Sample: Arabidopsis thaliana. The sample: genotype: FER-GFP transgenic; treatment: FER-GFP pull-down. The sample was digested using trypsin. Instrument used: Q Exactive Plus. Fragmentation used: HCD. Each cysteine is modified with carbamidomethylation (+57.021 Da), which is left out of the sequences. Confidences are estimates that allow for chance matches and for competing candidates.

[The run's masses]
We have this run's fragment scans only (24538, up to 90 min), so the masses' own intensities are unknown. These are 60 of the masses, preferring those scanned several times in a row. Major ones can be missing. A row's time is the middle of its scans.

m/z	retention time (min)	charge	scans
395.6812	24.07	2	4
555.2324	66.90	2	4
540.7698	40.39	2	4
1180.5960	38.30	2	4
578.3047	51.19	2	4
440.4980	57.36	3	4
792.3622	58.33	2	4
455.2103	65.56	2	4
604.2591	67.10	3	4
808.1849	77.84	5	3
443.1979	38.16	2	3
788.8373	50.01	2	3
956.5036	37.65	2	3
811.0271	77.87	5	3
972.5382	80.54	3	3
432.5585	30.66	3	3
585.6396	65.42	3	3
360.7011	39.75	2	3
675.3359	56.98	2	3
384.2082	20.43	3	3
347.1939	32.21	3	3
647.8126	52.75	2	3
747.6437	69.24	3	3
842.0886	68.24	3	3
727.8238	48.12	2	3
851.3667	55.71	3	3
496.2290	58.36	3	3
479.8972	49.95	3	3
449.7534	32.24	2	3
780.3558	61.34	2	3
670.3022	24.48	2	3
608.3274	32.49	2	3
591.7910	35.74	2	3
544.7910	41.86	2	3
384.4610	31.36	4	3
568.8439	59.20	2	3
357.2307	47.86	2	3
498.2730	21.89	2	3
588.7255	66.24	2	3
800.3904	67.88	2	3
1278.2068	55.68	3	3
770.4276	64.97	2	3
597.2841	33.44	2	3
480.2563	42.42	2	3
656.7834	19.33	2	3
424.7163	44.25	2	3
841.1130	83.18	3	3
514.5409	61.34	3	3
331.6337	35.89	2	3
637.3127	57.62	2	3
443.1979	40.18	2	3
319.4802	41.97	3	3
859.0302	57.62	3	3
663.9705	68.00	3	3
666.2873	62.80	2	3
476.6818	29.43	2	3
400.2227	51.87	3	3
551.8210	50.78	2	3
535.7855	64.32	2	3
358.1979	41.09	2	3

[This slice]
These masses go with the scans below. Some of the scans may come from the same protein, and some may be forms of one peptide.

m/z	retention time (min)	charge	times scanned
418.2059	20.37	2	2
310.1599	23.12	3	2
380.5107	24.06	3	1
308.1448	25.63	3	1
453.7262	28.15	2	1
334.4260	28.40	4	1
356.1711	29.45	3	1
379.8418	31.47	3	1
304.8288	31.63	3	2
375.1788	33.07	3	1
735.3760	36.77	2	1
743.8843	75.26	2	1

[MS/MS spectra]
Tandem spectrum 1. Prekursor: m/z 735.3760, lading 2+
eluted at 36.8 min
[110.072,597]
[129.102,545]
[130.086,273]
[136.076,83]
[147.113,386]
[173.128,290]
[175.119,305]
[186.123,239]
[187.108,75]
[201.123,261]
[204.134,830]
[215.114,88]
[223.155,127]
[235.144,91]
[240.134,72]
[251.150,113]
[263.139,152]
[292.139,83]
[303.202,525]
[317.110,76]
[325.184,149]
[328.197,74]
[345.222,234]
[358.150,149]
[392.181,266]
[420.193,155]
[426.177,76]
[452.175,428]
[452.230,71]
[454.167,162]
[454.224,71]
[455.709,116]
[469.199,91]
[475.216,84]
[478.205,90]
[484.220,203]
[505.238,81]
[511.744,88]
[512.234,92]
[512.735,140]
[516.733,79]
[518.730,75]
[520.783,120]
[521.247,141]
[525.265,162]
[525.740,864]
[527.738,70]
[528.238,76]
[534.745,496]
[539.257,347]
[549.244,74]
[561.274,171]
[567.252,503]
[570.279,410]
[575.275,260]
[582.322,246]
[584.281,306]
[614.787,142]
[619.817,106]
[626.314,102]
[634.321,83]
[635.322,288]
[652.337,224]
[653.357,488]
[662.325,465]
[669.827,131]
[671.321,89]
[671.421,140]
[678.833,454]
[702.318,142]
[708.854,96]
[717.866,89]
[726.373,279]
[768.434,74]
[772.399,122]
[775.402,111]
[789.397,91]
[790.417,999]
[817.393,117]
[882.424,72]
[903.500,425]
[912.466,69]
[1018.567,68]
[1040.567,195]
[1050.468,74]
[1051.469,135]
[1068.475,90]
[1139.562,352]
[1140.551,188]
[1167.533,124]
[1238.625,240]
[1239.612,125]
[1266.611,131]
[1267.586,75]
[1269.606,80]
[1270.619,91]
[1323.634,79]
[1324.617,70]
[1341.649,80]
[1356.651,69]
Peak assignments: no assignments
Leading candidate: no peptide assigned

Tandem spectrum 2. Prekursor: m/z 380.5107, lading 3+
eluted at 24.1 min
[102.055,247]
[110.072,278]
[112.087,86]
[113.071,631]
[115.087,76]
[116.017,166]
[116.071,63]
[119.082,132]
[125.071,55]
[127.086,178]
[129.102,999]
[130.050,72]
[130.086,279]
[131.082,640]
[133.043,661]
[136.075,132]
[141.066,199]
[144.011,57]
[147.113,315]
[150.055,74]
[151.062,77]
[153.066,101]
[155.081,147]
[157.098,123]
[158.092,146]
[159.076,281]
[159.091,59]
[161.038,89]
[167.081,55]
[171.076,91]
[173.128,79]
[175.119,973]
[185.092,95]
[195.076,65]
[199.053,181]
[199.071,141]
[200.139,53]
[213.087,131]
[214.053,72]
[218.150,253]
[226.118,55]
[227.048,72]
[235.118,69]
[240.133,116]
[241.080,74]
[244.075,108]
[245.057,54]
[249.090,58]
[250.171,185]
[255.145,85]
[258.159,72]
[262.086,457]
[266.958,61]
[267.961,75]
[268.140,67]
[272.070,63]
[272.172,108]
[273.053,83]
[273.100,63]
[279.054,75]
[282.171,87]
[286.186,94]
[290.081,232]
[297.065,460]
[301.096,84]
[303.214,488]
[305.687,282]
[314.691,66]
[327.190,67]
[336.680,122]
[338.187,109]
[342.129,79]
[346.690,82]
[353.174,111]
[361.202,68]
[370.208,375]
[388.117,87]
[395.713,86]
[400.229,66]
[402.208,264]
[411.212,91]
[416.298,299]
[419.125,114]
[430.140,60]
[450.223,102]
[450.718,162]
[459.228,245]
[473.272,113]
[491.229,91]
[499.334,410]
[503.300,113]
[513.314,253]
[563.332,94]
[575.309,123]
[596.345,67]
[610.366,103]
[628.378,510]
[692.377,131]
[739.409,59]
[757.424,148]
Peak assignments: y_1 +R at 175.119, y_2 +K at 303.214, y_3 +I at 416.298, y_4 +M(+15.99) at 563.332, y_4 2+ at 282.171, y_5 +E at 692.377, y_5 2+ at 346.690, y_6 2+ +E at 411.212, y_7 2+ +C at 491.229, b_2 +GT at 159.076, y_1-NH3 at 158.092, y_2-NH3 at 286.186, y_3-NH3 2+ at 200.139, y_4-CH4SO at 499.334, y_4-CH4SO 2+ at 250.171, y_5-CH4SO at 628.378, y_5-CH4SO 2+ at 314.691, y_6-CH4SO at 757.424, y_6-H2O 2+ at 402.208, y_7-CH4SO 2+ at 459.228, b_2-H2O at 141.066, b_3-H2O at 301.096, b_4-H2O at 430.140, a_2 at 131.082, internal CEE at 419.125, imm. E at 102.055, imm. R-NH3 at 112.087, imm. C(cam) at 133.043
Leading candidate: GTCEEM(+15.99)IKR (uncertain); or GTCEEM(+15.99)LKR (uncertain)
Source protein: Ribulose bisphosphate carboxylase large chain (rbcL, O03042) (or a close relative)

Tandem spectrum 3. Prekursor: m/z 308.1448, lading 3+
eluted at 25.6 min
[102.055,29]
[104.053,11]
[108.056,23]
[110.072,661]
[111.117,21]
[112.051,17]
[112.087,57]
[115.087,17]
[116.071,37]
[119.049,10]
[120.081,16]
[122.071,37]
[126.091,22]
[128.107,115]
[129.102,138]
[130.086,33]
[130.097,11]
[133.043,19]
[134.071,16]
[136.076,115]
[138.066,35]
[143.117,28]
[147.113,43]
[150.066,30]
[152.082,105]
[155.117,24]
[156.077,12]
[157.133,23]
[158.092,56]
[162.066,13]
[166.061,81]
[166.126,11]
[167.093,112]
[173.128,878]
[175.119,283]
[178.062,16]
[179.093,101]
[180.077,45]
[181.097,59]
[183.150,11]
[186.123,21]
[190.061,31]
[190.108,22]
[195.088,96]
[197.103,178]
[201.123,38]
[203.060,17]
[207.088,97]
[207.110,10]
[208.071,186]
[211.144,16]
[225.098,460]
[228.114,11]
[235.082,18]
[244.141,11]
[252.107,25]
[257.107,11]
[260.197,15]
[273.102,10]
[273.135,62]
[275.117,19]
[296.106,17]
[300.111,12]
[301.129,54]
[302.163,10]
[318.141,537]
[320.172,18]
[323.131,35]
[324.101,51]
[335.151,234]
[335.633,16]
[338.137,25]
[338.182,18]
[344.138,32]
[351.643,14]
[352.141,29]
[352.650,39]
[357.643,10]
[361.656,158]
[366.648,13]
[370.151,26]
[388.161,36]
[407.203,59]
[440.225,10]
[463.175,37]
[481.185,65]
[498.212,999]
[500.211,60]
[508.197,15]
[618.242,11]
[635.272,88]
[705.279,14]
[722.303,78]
Peak assignments: y_1 +R at 175.119, y_2 +C at 335.151, y_3 +Y at 498.212, y_4 +H at 635.272, y_4 2+ at 318.141, y_5 +S at 722.303, y_5 2+ at 361.656, b_2 +SL at 201.123, y_1-NH3 at 158.092, y_3-NH3 at 481.185, y_4-NH3 at 618.242, y_5-NH3 at 705.279, y_5-H2O 2+ at 352.650, b_4-H2O at 407.203, a_2 at 173.128, internal SH-CO at 197.103, internal SH-H2O at 207.088, internal SH at 225.098, internal HY-CO at 273.135, internal YC-CO at 296.106, internal HY at 301.129, internal LSH-H2O at 320.172, internal YC at 324.101, internal LSH at 338.182, internal SHY-H2O at 370.151, internal SHY at 388.161, imm. H at 110.072, imm. R-NH3 at 112.087, imm. C(cam) at 133.043, imm. Y at 136.076
Leading candidate: SLSHYCR (secure)
Source protein: Ribulose bisphosphate carboxylase large chain (rbcL, O03042)

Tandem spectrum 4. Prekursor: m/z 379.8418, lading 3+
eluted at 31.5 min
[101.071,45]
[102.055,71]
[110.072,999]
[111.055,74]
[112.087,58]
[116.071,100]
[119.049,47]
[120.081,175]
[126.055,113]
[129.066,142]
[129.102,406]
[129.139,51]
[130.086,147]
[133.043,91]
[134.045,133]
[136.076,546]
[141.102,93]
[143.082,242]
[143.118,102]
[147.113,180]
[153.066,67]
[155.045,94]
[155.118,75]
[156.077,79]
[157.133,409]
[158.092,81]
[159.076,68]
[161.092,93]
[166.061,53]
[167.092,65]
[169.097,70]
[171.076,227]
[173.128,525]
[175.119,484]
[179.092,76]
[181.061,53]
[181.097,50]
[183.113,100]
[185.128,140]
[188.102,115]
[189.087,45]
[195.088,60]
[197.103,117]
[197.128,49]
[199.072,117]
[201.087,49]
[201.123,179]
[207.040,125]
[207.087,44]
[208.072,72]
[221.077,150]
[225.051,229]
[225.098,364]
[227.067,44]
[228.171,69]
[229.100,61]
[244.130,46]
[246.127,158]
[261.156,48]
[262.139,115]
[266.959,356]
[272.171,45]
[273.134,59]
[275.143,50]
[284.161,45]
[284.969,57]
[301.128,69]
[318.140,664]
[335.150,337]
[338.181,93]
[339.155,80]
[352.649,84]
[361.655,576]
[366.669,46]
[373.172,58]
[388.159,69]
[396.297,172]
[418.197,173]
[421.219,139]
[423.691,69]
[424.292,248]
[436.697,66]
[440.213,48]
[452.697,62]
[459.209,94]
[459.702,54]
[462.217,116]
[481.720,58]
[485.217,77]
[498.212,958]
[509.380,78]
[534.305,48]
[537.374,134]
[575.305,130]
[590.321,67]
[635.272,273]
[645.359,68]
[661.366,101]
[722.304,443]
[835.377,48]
Relative to scan 3, the neutral mass is about 215.09 Da heavier. Recurring here: that scan's y_1, y_2, y_3, y_4, y_4 2+, y_5 and y_5 2+.
Peak assignments: y_1 +R at 175.119, y_2 +C at 335.150, y_3 +Y at 498.212, y_4 +H at 635.272, y_4 2+ at 318.140, y_5 +S at 722.304, y_5 2+ at 361.655, y_6 2+ +L at 418.197, y_1-NH3 at 158.092, y_5-H2O 2+ at 352.649, b_2-NH3 at 199.072, a_2 at 188.102, internal LSH at 338.181, internal SHY at 388.159, imm. H at 110.072, imm. R-NH3 at 112.087, imm. C(cam) at 133.043, imm. Y at 136.076
Leading candidate: NTSLSHYCR (secure)
Source protein: Ribulose bisphosphate carboxylase large chain (rbcL, O03042)

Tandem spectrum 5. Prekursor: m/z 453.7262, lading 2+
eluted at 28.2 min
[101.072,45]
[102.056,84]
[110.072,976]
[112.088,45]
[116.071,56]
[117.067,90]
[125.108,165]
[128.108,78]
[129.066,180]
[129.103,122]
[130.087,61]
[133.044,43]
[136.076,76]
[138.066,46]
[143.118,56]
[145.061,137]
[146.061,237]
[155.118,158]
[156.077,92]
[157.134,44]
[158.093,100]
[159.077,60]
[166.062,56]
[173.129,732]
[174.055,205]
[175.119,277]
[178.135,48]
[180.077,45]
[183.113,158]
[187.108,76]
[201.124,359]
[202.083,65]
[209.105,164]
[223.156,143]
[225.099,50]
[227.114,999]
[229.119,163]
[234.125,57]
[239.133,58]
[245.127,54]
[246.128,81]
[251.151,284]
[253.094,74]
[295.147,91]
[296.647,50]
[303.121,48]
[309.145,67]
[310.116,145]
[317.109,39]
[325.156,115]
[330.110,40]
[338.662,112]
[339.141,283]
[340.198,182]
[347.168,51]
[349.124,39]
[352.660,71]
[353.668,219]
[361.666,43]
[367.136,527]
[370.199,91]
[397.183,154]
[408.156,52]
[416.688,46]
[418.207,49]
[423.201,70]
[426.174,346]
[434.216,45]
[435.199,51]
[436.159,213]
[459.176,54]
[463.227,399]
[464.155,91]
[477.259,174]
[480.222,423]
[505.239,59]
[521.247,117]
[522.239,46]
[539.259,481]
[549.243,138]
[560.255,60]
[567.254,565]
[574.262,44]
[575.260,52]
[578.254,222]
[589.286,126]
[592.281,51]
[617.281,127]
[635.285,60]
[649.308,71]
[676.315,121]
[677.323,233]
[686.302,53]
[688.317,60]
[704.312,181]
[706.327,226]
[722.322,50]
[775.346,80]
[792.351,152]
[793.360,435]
Peak assignments: y_2 +HA at 227.114, y_3 +I at 340.198, y_4 +H at 477.259, y_4 2+ at 239.133, y_5 +D at 592.281, y_5 2+ at 296.647, y_6 +G at 649.308, y_6 2+ at 325.156, y_7 +G at 706.327, y_7 2+ at 353.668, y_8 +S at 793.360, y_8 2+ at 397.183, b_2 +LS at 201.124, b_6 at 567.254, y_2-H2O at 209.105, y_7-H2O at 688.317, y_8-H2O at 775.346, b_2-H2O at 183.113, b_6-H2O at 549.243, a_2 at 173.129, a_6 at 539.259, internal SGG at 202.083, internal GDH at 310.116, internal SGGD at 317.109, internal GGDH at 367.136, internal GDHI at 423.201, imm. H at 110.072
Leading candidate: LSGGDHIHA (secure)
Source protein: Ribulose bisphosphate carboxylase large chain (rbcL, O03042)

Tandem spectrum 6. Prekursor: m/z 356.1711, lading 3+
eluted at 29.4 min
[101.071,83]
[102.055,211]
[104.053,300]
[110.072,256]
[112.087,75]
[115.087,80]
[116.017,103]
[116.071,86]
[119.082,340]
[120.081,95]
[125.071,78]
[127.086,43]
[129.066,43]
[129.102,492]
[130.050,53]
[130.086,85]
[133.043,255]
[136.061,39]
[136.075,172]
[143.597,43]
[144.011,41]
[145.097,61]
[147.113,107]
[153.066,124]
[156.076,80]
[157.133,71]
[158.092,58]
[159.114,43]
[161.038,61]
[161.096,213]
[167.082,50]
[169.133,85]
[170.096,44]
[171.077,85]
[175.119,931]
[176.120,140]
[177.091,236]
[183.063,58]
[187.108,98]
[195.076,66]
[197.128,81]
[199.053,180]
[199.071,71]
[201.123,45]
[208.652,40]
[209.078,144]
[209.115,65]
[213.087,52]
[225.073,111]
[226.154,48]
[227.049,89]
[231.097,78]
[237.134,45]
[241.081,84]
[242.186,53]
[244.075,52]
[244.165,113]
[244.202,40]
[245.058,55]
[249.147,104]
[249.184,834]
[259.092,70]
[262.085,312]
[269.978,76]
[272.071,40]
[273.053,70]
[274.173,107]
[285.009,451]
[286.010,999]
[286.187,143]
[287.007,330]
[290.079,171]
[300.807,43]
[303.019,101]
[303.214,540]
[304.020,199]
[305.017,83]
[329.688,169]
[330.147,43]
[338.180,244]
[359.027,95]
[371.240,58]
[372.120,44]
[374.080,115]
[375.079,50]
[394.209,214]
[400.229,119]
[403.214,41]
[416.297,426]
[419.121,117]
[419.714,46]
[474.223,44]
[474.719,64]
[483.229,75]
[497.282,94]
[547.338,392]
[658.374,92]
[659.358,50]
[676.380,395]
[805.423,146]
Peak assignments: y_1 +R at 175.119, y_2 +K at 303.214, y_3 +I at 416.297, y_3 2+ at 208.652, y_4 +M at 547.338, y_4 2+ at 274.173, y_5 +E at 676.380, y_6 +E at 805.423, y_6 2+ at 403.214, y_7 2+ +C at 483.229, b_2 +TC at 262.085, y_1-NH3 at 158.092, y_2-NH3 at 286.187, y_2-NH3 2+ at 143.597, y_5-H2O at 658.374, y_5-NH3 at 659.358, y_5-H2O 2+ at 329.688, y_6-H2O 2+ at 394.209, y_7-H2O 2+ at 474.223, y_7-NH3 2+ at 474.719, b_2-H2O at 244.075, internal CEE at 419.121, imm. E at 102.055, imm. M at 104.053, imm. R-NH3 at 112.087, imm. C(cam) at 133.043
Leading candidate: TCEEMIKR (uncertain); or TCEEMLKR (uncertain)
Source protein: Ribulose bisphosphate carboxylase large chain (rbcL, O03042) (or a close relative)

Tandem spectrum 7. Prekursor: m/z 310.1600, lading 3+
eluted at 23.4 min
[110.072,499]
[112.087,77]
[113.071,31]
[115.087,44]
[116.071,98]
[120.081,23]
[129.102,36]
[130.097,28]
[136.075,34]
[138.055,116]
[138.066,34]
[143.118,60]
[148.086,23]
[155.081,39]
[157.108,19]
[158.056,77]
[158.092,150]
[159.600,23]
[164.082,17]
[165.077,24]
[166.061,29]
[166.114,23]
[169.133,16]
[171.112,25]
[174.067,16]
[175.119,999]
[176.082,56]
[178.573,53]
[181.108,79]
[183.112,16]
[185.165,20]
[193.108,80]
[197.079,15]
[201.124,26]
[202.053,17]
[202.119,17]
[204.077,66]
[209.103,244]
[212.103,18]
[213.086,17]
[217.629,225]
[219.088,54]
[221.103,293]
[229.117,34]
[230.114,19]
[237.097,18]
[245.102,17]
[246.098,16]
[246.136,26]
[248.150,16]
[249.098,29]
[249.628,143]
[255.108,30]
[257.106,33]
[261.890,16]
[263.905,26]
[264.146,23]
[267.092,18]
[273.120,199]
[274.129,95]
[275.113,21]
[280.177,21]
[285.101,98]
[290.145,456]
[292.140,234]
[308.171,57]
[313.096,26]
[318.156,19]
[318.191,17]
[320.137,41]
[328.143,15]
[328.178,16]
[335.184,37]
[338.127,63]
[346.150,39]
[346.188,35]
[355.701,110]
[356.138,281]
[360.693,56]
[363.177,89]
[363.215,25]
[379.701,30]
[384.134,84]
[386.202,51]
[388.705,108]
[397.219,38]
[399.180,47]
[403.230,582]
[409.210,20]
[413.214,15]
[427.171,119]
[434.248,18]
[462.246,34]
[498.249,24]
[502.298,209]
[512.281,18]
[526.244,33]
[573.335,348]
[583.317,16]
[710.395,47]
Peak assignments: y_1 +R at 175.119, y_2 +D at 290.145, y_3 +I at 403.230, y_3 2+ at 202.119, y_4 +V at 502.298, y_5 +A at 573.335, y_6 +H at 710.395, y_6 2+ at 355.701, b_3 +AM(+15.99)H at 356.138, b_3 2+ at 178.573, b_4 +A at 427.171, b_5 +V at 526.244, y_1-H2O at 157.108, y_1-NH3 at 158.092, y_2-NH3 at 273.120, y_3-NH3 at 386.202, b_2-CH4SO at 155.081, b_3-CH4SO at 292.140, b_3-H2O at 338.127, b_4-CH4SO at 363.177, b_5-CH4SO at 462.246, a_3 at 328.143, a_4 at 399.180, a_5 at 498.249, internal AV-CO at 143.118, internal AV at 171.112, internal HA-CO at 181.108, internal ID-CO at 201.124, internal HA at 209.103, internal ID at 229.117, internal M(+15.99)H-CO at 257.106, internal M(+15.99)H at 285.101, internal HAV at 308.171, imm. H at 110.072, imm. R-NH3 at 112.087
Leading candidate: AM(+15.99)HAVIDR (secure)
Source protein: Ribulose bisphosphate carboxylase large chain (rbcL, O03042)

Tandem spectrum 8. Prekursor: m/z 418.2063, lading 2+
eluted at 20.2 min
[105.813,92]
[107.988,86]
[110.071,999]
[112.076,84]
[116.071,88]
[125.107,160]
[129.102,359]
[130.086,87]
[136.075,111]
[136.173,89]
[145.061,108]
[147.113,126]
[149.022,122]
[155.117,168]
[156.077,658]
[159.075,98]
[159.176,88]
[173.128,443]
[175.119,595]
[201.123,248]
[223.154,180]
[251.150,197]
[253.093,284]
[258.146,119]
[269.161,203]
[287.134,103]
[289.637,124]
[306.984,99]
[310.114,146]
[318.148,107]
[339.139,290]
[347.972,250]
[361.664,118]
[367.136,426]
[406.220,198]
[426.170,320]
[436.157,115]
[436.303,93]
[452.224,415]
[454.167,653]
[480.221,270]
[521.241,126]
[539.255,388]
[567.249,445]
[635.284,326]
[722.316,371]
Relative to scan 5, this peptide measures about 71.04 Da lighter. The peaks in common include scan 5's b_2 and b_6. Shifted by that mass, divided by the ion's charge: scan 5's y_2 to 156.077 (y_1 here), y_3 to 269.161 (y_2 here), y_4 to 406.220 (y_3 here), y_5 to 521.241 (y_4 here), y_6 2+ to 289.637 (y_5 2+ here).
Peak assignments: y_1 +H at 156.077, y_2 +I at 269.161, y_3 +H at 406.220, y_4 +D at 521.241, y_5 2+ +G at 289.637, y_6 +G at 635.284, y_6 2+ at 318.148, y_7 +S at 722.316, y_7 2+ at 361.664, b_2 +LS at 201.123, b_3 +G at 258.146, b_6 +GDH at 567.249, y_2-H2O at 251.150, a_2 at 173.128, a_6 at 539.255, internal SG at 145.061, internal DH at 253.093, internal GDH at 310.114, internal GGDH at 367.136, imm. H at 110.071
Leading candidate: LSGGDHIH (secure)
Source protein: Ribulose bisphosphate carboxylase large chain (rbcL, O03042)

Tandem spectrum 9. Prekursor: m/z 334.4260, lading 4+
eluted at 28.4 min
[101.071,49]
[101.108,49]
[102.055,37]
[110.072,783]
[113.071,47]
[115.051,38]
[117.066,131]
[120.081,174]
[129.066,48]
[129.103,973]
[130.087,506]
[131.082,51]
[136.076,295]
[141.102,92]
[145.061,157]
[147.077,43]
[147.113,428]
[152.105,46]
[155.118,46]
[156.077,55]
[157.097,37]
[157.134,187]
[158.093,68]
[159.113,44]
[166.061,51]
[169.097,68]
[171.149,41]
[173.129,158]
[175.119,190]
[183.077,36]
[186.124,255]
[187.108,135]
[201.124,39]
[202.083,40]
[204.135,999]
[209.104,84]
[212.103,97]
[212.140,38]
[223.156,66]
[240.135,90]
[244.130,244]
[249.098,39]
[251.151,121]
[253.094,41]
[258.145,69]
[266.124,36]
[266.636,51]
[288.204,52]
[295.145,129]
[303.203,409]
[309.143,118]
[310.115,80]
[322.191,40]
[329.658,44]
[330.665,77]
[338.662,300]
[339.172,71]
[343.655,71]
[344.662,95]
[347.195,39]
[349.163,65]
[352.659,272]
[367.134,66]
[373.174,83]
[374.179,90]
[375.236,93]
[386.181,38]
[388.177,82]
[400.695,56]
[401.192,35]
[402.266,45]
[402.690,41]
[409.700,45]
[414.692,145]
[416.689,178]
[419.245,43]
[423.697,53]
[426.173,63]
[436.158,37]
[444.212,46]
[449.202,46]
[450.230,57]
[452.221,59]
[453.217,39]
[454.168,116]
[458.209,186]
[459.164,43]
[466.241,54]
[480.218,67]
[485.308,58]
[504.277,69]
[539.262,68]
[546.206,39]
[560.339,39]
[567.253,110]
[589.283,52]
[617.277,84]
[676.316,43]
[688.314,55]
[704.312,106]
Peak assignments: y_1 +K at 147.113, y_2 +G at 204.135, y_3 +V at 303.203, y_3 2+ at 152.105, y_6 +GTV at 560.339, b_2 +SG at 145.061, b_3 +G at 202.083, b_5 +DH at 454.168, b_6 +I at 567.253, b_7 +H at 704.312, b_7 2+ at 352.659, b_8 2+ +A at 388.177, b_9 2+ +G at 416.689, y_1-H2O at 129.103, y_1-NH3 at 130.087, y_2-H2O at 186.124, y_2-NH3 at 187.108, y_5-H2O at 485.308, b_5-H2O at 436.158, b_7-H2O 2+ at 343.655, b_10-H2O 2+ at 458.209, a_2 at 117.066, a_5 at 426.173, a_6 at 539.262, a_7 at 676.316, internal AG-CO at 101.071, internal GG at 115.051, internal AG at 129.066, internal VG at 157.097, internal TV-CO at 173.129, internal TV at 201.124, internal HA at 209.104, internal HI-CO at 223.156, internal GTV-H2O at 240.135, internal HI at 251.151, internal DH at 253.094, internal GTV at 258.145, internal HAG at 266.124, internal GDH at 310.115, internal GGDH at 367.134, imm. K at 101.108, imm. H at 110.072
Leading candidate: SGGDHIHAGTVVGK (secure)
Source protein: Ribulose bisphosphate carboxylase large chain (rbcL, O03042)

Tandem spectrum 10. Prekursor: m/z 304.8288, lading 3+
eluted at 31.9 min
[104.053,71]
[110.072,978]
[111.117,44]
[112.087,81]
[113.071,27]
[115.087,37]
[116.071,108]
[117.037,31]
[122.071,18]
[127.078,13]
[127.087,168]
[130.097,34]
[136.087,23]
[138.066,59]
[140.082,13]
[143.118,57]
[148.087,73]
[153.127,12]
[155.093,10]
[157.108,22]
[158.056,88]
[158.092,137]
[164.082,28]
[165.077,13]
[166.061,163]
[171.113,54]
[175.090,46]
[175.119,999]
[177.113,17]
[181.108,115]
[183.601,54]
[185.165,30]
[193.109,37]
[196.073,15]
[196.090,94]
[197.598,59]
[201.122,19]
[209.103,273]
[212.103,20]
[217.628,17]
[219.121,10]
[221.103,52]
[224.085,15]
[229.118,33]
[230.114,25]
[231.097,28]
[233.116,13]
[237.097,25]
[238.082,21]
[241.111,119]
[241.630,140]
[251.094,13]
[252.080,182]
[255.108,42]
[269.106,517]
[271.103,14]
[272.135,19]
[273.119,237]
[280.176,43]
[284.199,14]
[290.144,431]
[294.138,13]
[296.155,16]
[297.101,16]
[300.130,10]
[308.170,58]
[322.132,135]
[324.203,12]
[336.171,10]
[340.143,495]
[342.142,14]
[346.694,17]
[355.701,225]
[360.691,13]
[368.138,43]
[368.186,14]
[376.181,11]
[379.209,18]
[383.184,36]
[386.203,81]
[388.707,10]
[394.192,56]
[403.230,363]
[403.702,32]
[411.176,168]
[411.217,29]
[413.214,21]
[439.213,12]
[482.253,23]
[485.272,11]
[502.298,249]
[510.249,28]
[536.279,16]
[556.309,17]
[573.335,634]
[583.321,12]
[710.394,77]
Compared with scan 7, the neutral mass is about 15.99 Da lighter. Shared peaks include that scan's y_1, y_2, y_3, y_4, y_5, y_6 and y_6 2+. Moved by the same mass: that scan's b_3 to 340.143, b_4 to 411.176, b_5 to 510.249.
Peak assignments: y_1 +R at 175.119, y_2 +D at 290.144, y_3 +I at 403.230, y_4 +V at 502.298, y_5 +A at 573.335, y_6 +H at 710.394, y_6 2+ at 355.701, b_3 +AMH at 340.143, b_4 +A at 411.176, b_5 +V at 510.249, y_1-H2O at 157.108, y_1-NH3 at 158.092, y_2-H2O at 272.135, y_2-NH3 at 273.119, y_3-NH3 at 386.203, y_4-NH3 at 485.272, y_5-NH3 at 556.309, y_6-H2O 2+ at 346.694, b_3-H2O at 322.132, a_2 at 175.090, a_4 at 383.184, a_5 at 482.253, internal AV-CO at 143.118, internal AV at 171.113, internal HA-CO at 181.108, internal ID-CO at 201.122, internal HA at 209.103, internal ID at 229.118, internal MH-CO at 241.111, internal MH at 269.106, internal AVI at 284.199, internal HAV at 308.170, internal MHAV at 439.213, imm. M at 104.053, imm. H at 110.072, imm. R-NH3 at 112.087
Leading candidate: AMHAVIDR (secure)
Source protein: Ribulose bisphosphate carboxylase large chain (rbcL, O03042)

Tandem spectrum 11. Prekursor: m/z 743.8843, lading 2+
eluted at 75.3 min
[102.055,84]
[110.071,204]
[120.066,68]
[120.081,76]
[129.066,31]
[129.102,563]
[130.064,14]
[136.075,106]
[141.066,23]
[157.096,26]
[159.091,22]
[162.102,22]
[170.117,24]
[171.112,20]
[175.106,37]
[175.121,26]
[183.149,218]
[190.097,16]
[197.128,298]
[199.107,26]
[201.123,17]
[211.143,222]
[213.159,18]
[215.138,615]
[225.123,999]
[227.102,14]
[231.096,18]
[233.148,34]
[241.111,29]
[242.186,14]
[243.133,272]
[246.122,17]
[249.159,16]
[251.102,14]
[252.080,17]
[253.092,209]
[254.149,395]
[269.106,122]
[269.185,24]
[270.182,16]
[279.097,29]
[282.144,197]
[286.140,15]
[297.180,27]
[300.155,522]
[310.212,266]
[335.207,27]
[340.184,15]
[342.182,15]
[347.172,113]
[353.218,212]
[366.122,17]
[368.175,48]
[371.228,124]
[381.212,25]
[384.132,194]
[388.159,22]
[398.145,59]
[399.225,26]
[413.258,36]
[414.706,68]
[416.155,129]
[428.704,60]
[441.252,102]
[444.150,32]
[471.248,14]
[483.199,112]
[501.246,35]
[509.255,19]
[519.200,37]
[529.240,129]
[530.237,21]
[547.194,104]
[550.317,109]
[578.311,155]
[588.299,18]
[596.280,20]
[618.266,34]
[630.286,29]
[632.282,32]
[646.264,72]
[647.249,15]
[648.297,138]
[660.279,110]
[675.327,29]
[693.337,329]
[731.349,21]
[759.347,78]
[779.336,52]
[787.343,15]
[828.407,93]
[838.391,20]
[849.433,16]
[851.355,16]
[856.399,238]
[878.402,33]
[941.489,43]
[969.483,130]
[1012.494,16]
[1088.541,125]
Peak assignments: y_1 +T at 120.066, y_2 +L at 233.148, y_5 +HDY at 648.297, y_6 +M at 779.336, y_7 +V at 878.402, y_9 +PI at 1088.541, b_2 +EL at 243.133, b_3 +G at 300.155, b_4 +V at 399.225, y_5-H2O at 630.286, b_2-H2O at 225.123, b_3-H2O at 282.144, b_4-H2O at 381.212, a_1 at 102.055, a_2 at 215.138, a_4 at 371.228, internal GVP at 254.149, internal LGV at 270.182, internal VPI at 310.212, internal VMH at 368.175, internal MHD at 384.132, internal HDY at 416.155, internal PIVM at 441.252, internal VMHD at 483.199, internal HDYL at 529.240, internal MHDY at 547.194, internal PIVMH at 578.311, internal PIVMHD at 693.337, imm. H at 110.071, imm. Y at 136.075
Leading candidate: ELGVPIVMHDYLT (secure)
Source protein: Ribulose bisphosphate carboxylase large chain (rbcL, O03042)

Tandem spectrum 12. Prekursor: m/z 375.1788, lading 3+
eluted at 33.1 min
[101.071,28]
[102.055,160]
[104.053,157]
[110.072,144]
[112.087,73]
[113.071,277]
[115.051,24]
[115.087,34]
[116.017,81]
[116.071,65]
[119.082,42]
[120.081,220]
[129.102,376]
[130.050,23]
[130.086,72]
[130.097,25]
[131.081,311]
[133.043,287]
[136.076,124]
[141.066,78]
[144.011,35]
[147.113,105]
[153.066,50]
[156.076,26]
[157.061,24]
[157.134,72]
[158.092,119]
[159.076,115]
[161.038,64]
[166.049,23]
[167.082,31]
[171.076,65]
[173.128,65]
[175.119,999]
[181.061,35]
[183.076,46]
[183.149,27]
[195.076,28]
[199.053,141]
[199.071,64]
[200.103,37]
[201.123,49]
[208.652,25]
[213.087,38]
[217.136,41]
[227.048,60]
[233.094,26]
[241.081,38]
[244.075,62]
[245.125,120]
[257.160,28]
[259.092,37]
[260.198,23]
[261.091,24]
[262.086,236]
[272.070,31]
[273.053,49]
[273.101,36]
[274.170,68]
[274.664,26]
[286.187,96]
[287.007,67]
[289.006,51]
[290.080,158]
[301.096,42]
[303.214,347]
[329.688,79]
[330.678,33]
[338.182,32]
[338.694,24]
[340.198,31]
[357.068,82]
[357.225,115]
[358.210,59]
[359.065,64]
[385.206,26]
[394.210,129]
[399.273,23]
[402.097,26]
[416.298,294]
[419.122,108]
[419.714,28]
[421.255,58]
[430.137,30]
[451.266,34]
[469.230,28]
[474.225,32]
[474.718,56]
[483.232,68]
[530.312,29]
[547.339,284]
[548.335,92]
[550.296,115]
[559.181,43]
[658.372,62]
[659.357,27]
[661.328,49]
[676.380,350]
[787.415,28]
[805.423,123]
Peak assignments: y_1 +R at 175.119, y_2 +K at 303.214, y_3 +I at 416.298, y_3 2+ at 208.652, y_4 +M at 547.339, y_4 2+ at 274.170, y_5 +E at 676.380, y_5 2+ at 338.694, y_6 +E at 805.423, y_7 2+ +C at 483.232, b_2 +GT at 159.076, y_1-NH3 at 158.092, y_2-NH3 at 286.187, y_3-NH3 at 399.273, y_4-NH3 at 530.312, y_5-H2O at 658.372, y_5-NH3 at 659.357, y_5-H2O 2+ at 329.688, y_6-H2O at 787.415, y_6-H2O 2+ at 394.210, y_7-H2O 2+ at 474.225, y_7-NH3 2+ at 474.718, b_2-H2O at 141.066, b_3-H2O at 301.096, b_4-H2O at 430.137, b_5-H2O at 559.181, a_2 at 131.081, internal EM-CO at 233.094, internal EE-H2O at 241.081, internal TC-H2O at 244.075, internal EE at 259.092, internal EM at 261.091, internal TC at 262.086, internal CE-H2O at 272.070, internal CE at 290.080, internal CEE at 419.122, imm. E at 102.055, imm. M at 104.053, imm. R-NH3 at 112.087, imm. C(cam) at 133.043
Leading candidate: GTCEEMIKR (uncertain); or GTCEEMLKR (uncertain)
Source protein: Ribulose bisphosphate carboxylase large chain (rbcL, O03042) (or a close relative)

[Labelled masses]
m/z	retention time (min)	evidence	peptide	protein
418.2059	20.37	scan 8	LSGGDHIH	rbcL
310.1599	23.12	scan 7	AM(+15.99)HAVIDR	rbcL
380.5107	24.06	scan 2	GTCEEM(+15.99)IKR (I or L uncertain)	rbcL (or a close relative)
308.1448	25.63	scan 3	SLSHYCR	rbcL
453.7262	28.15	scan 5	LSGGDHIHA	rbcL
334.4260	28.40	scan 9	SGGDHIHAGTVVGK	rbcL
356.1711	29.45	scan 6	TCEEMIKR (I or L uncertain)	rbcL (or a close relative)
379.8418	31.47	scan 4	NTSLSHYCR	rbcL
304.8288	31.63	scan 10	AMHAVIDR	rbcL
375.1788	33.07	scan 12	GTCEEMIKR (I or L uncertain)	rbcL (or a close relative)
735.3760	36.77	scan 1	unknown	-
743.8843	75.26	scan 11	ELGVPIVMHDYLT	rbcL

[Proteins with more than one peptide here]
- Scans 2, 3, 4, 5, 6, 7, 8, 9, 10, 11 and 12: 9 peptides of Ribulose bisphosphate carboxylase large chain (rbcL, O03042). These scans cover residues 245-253, 259-271, 277-285, 296-303 and 320-334 of its 479 residues. 2 of the peptides could also come from a close relative.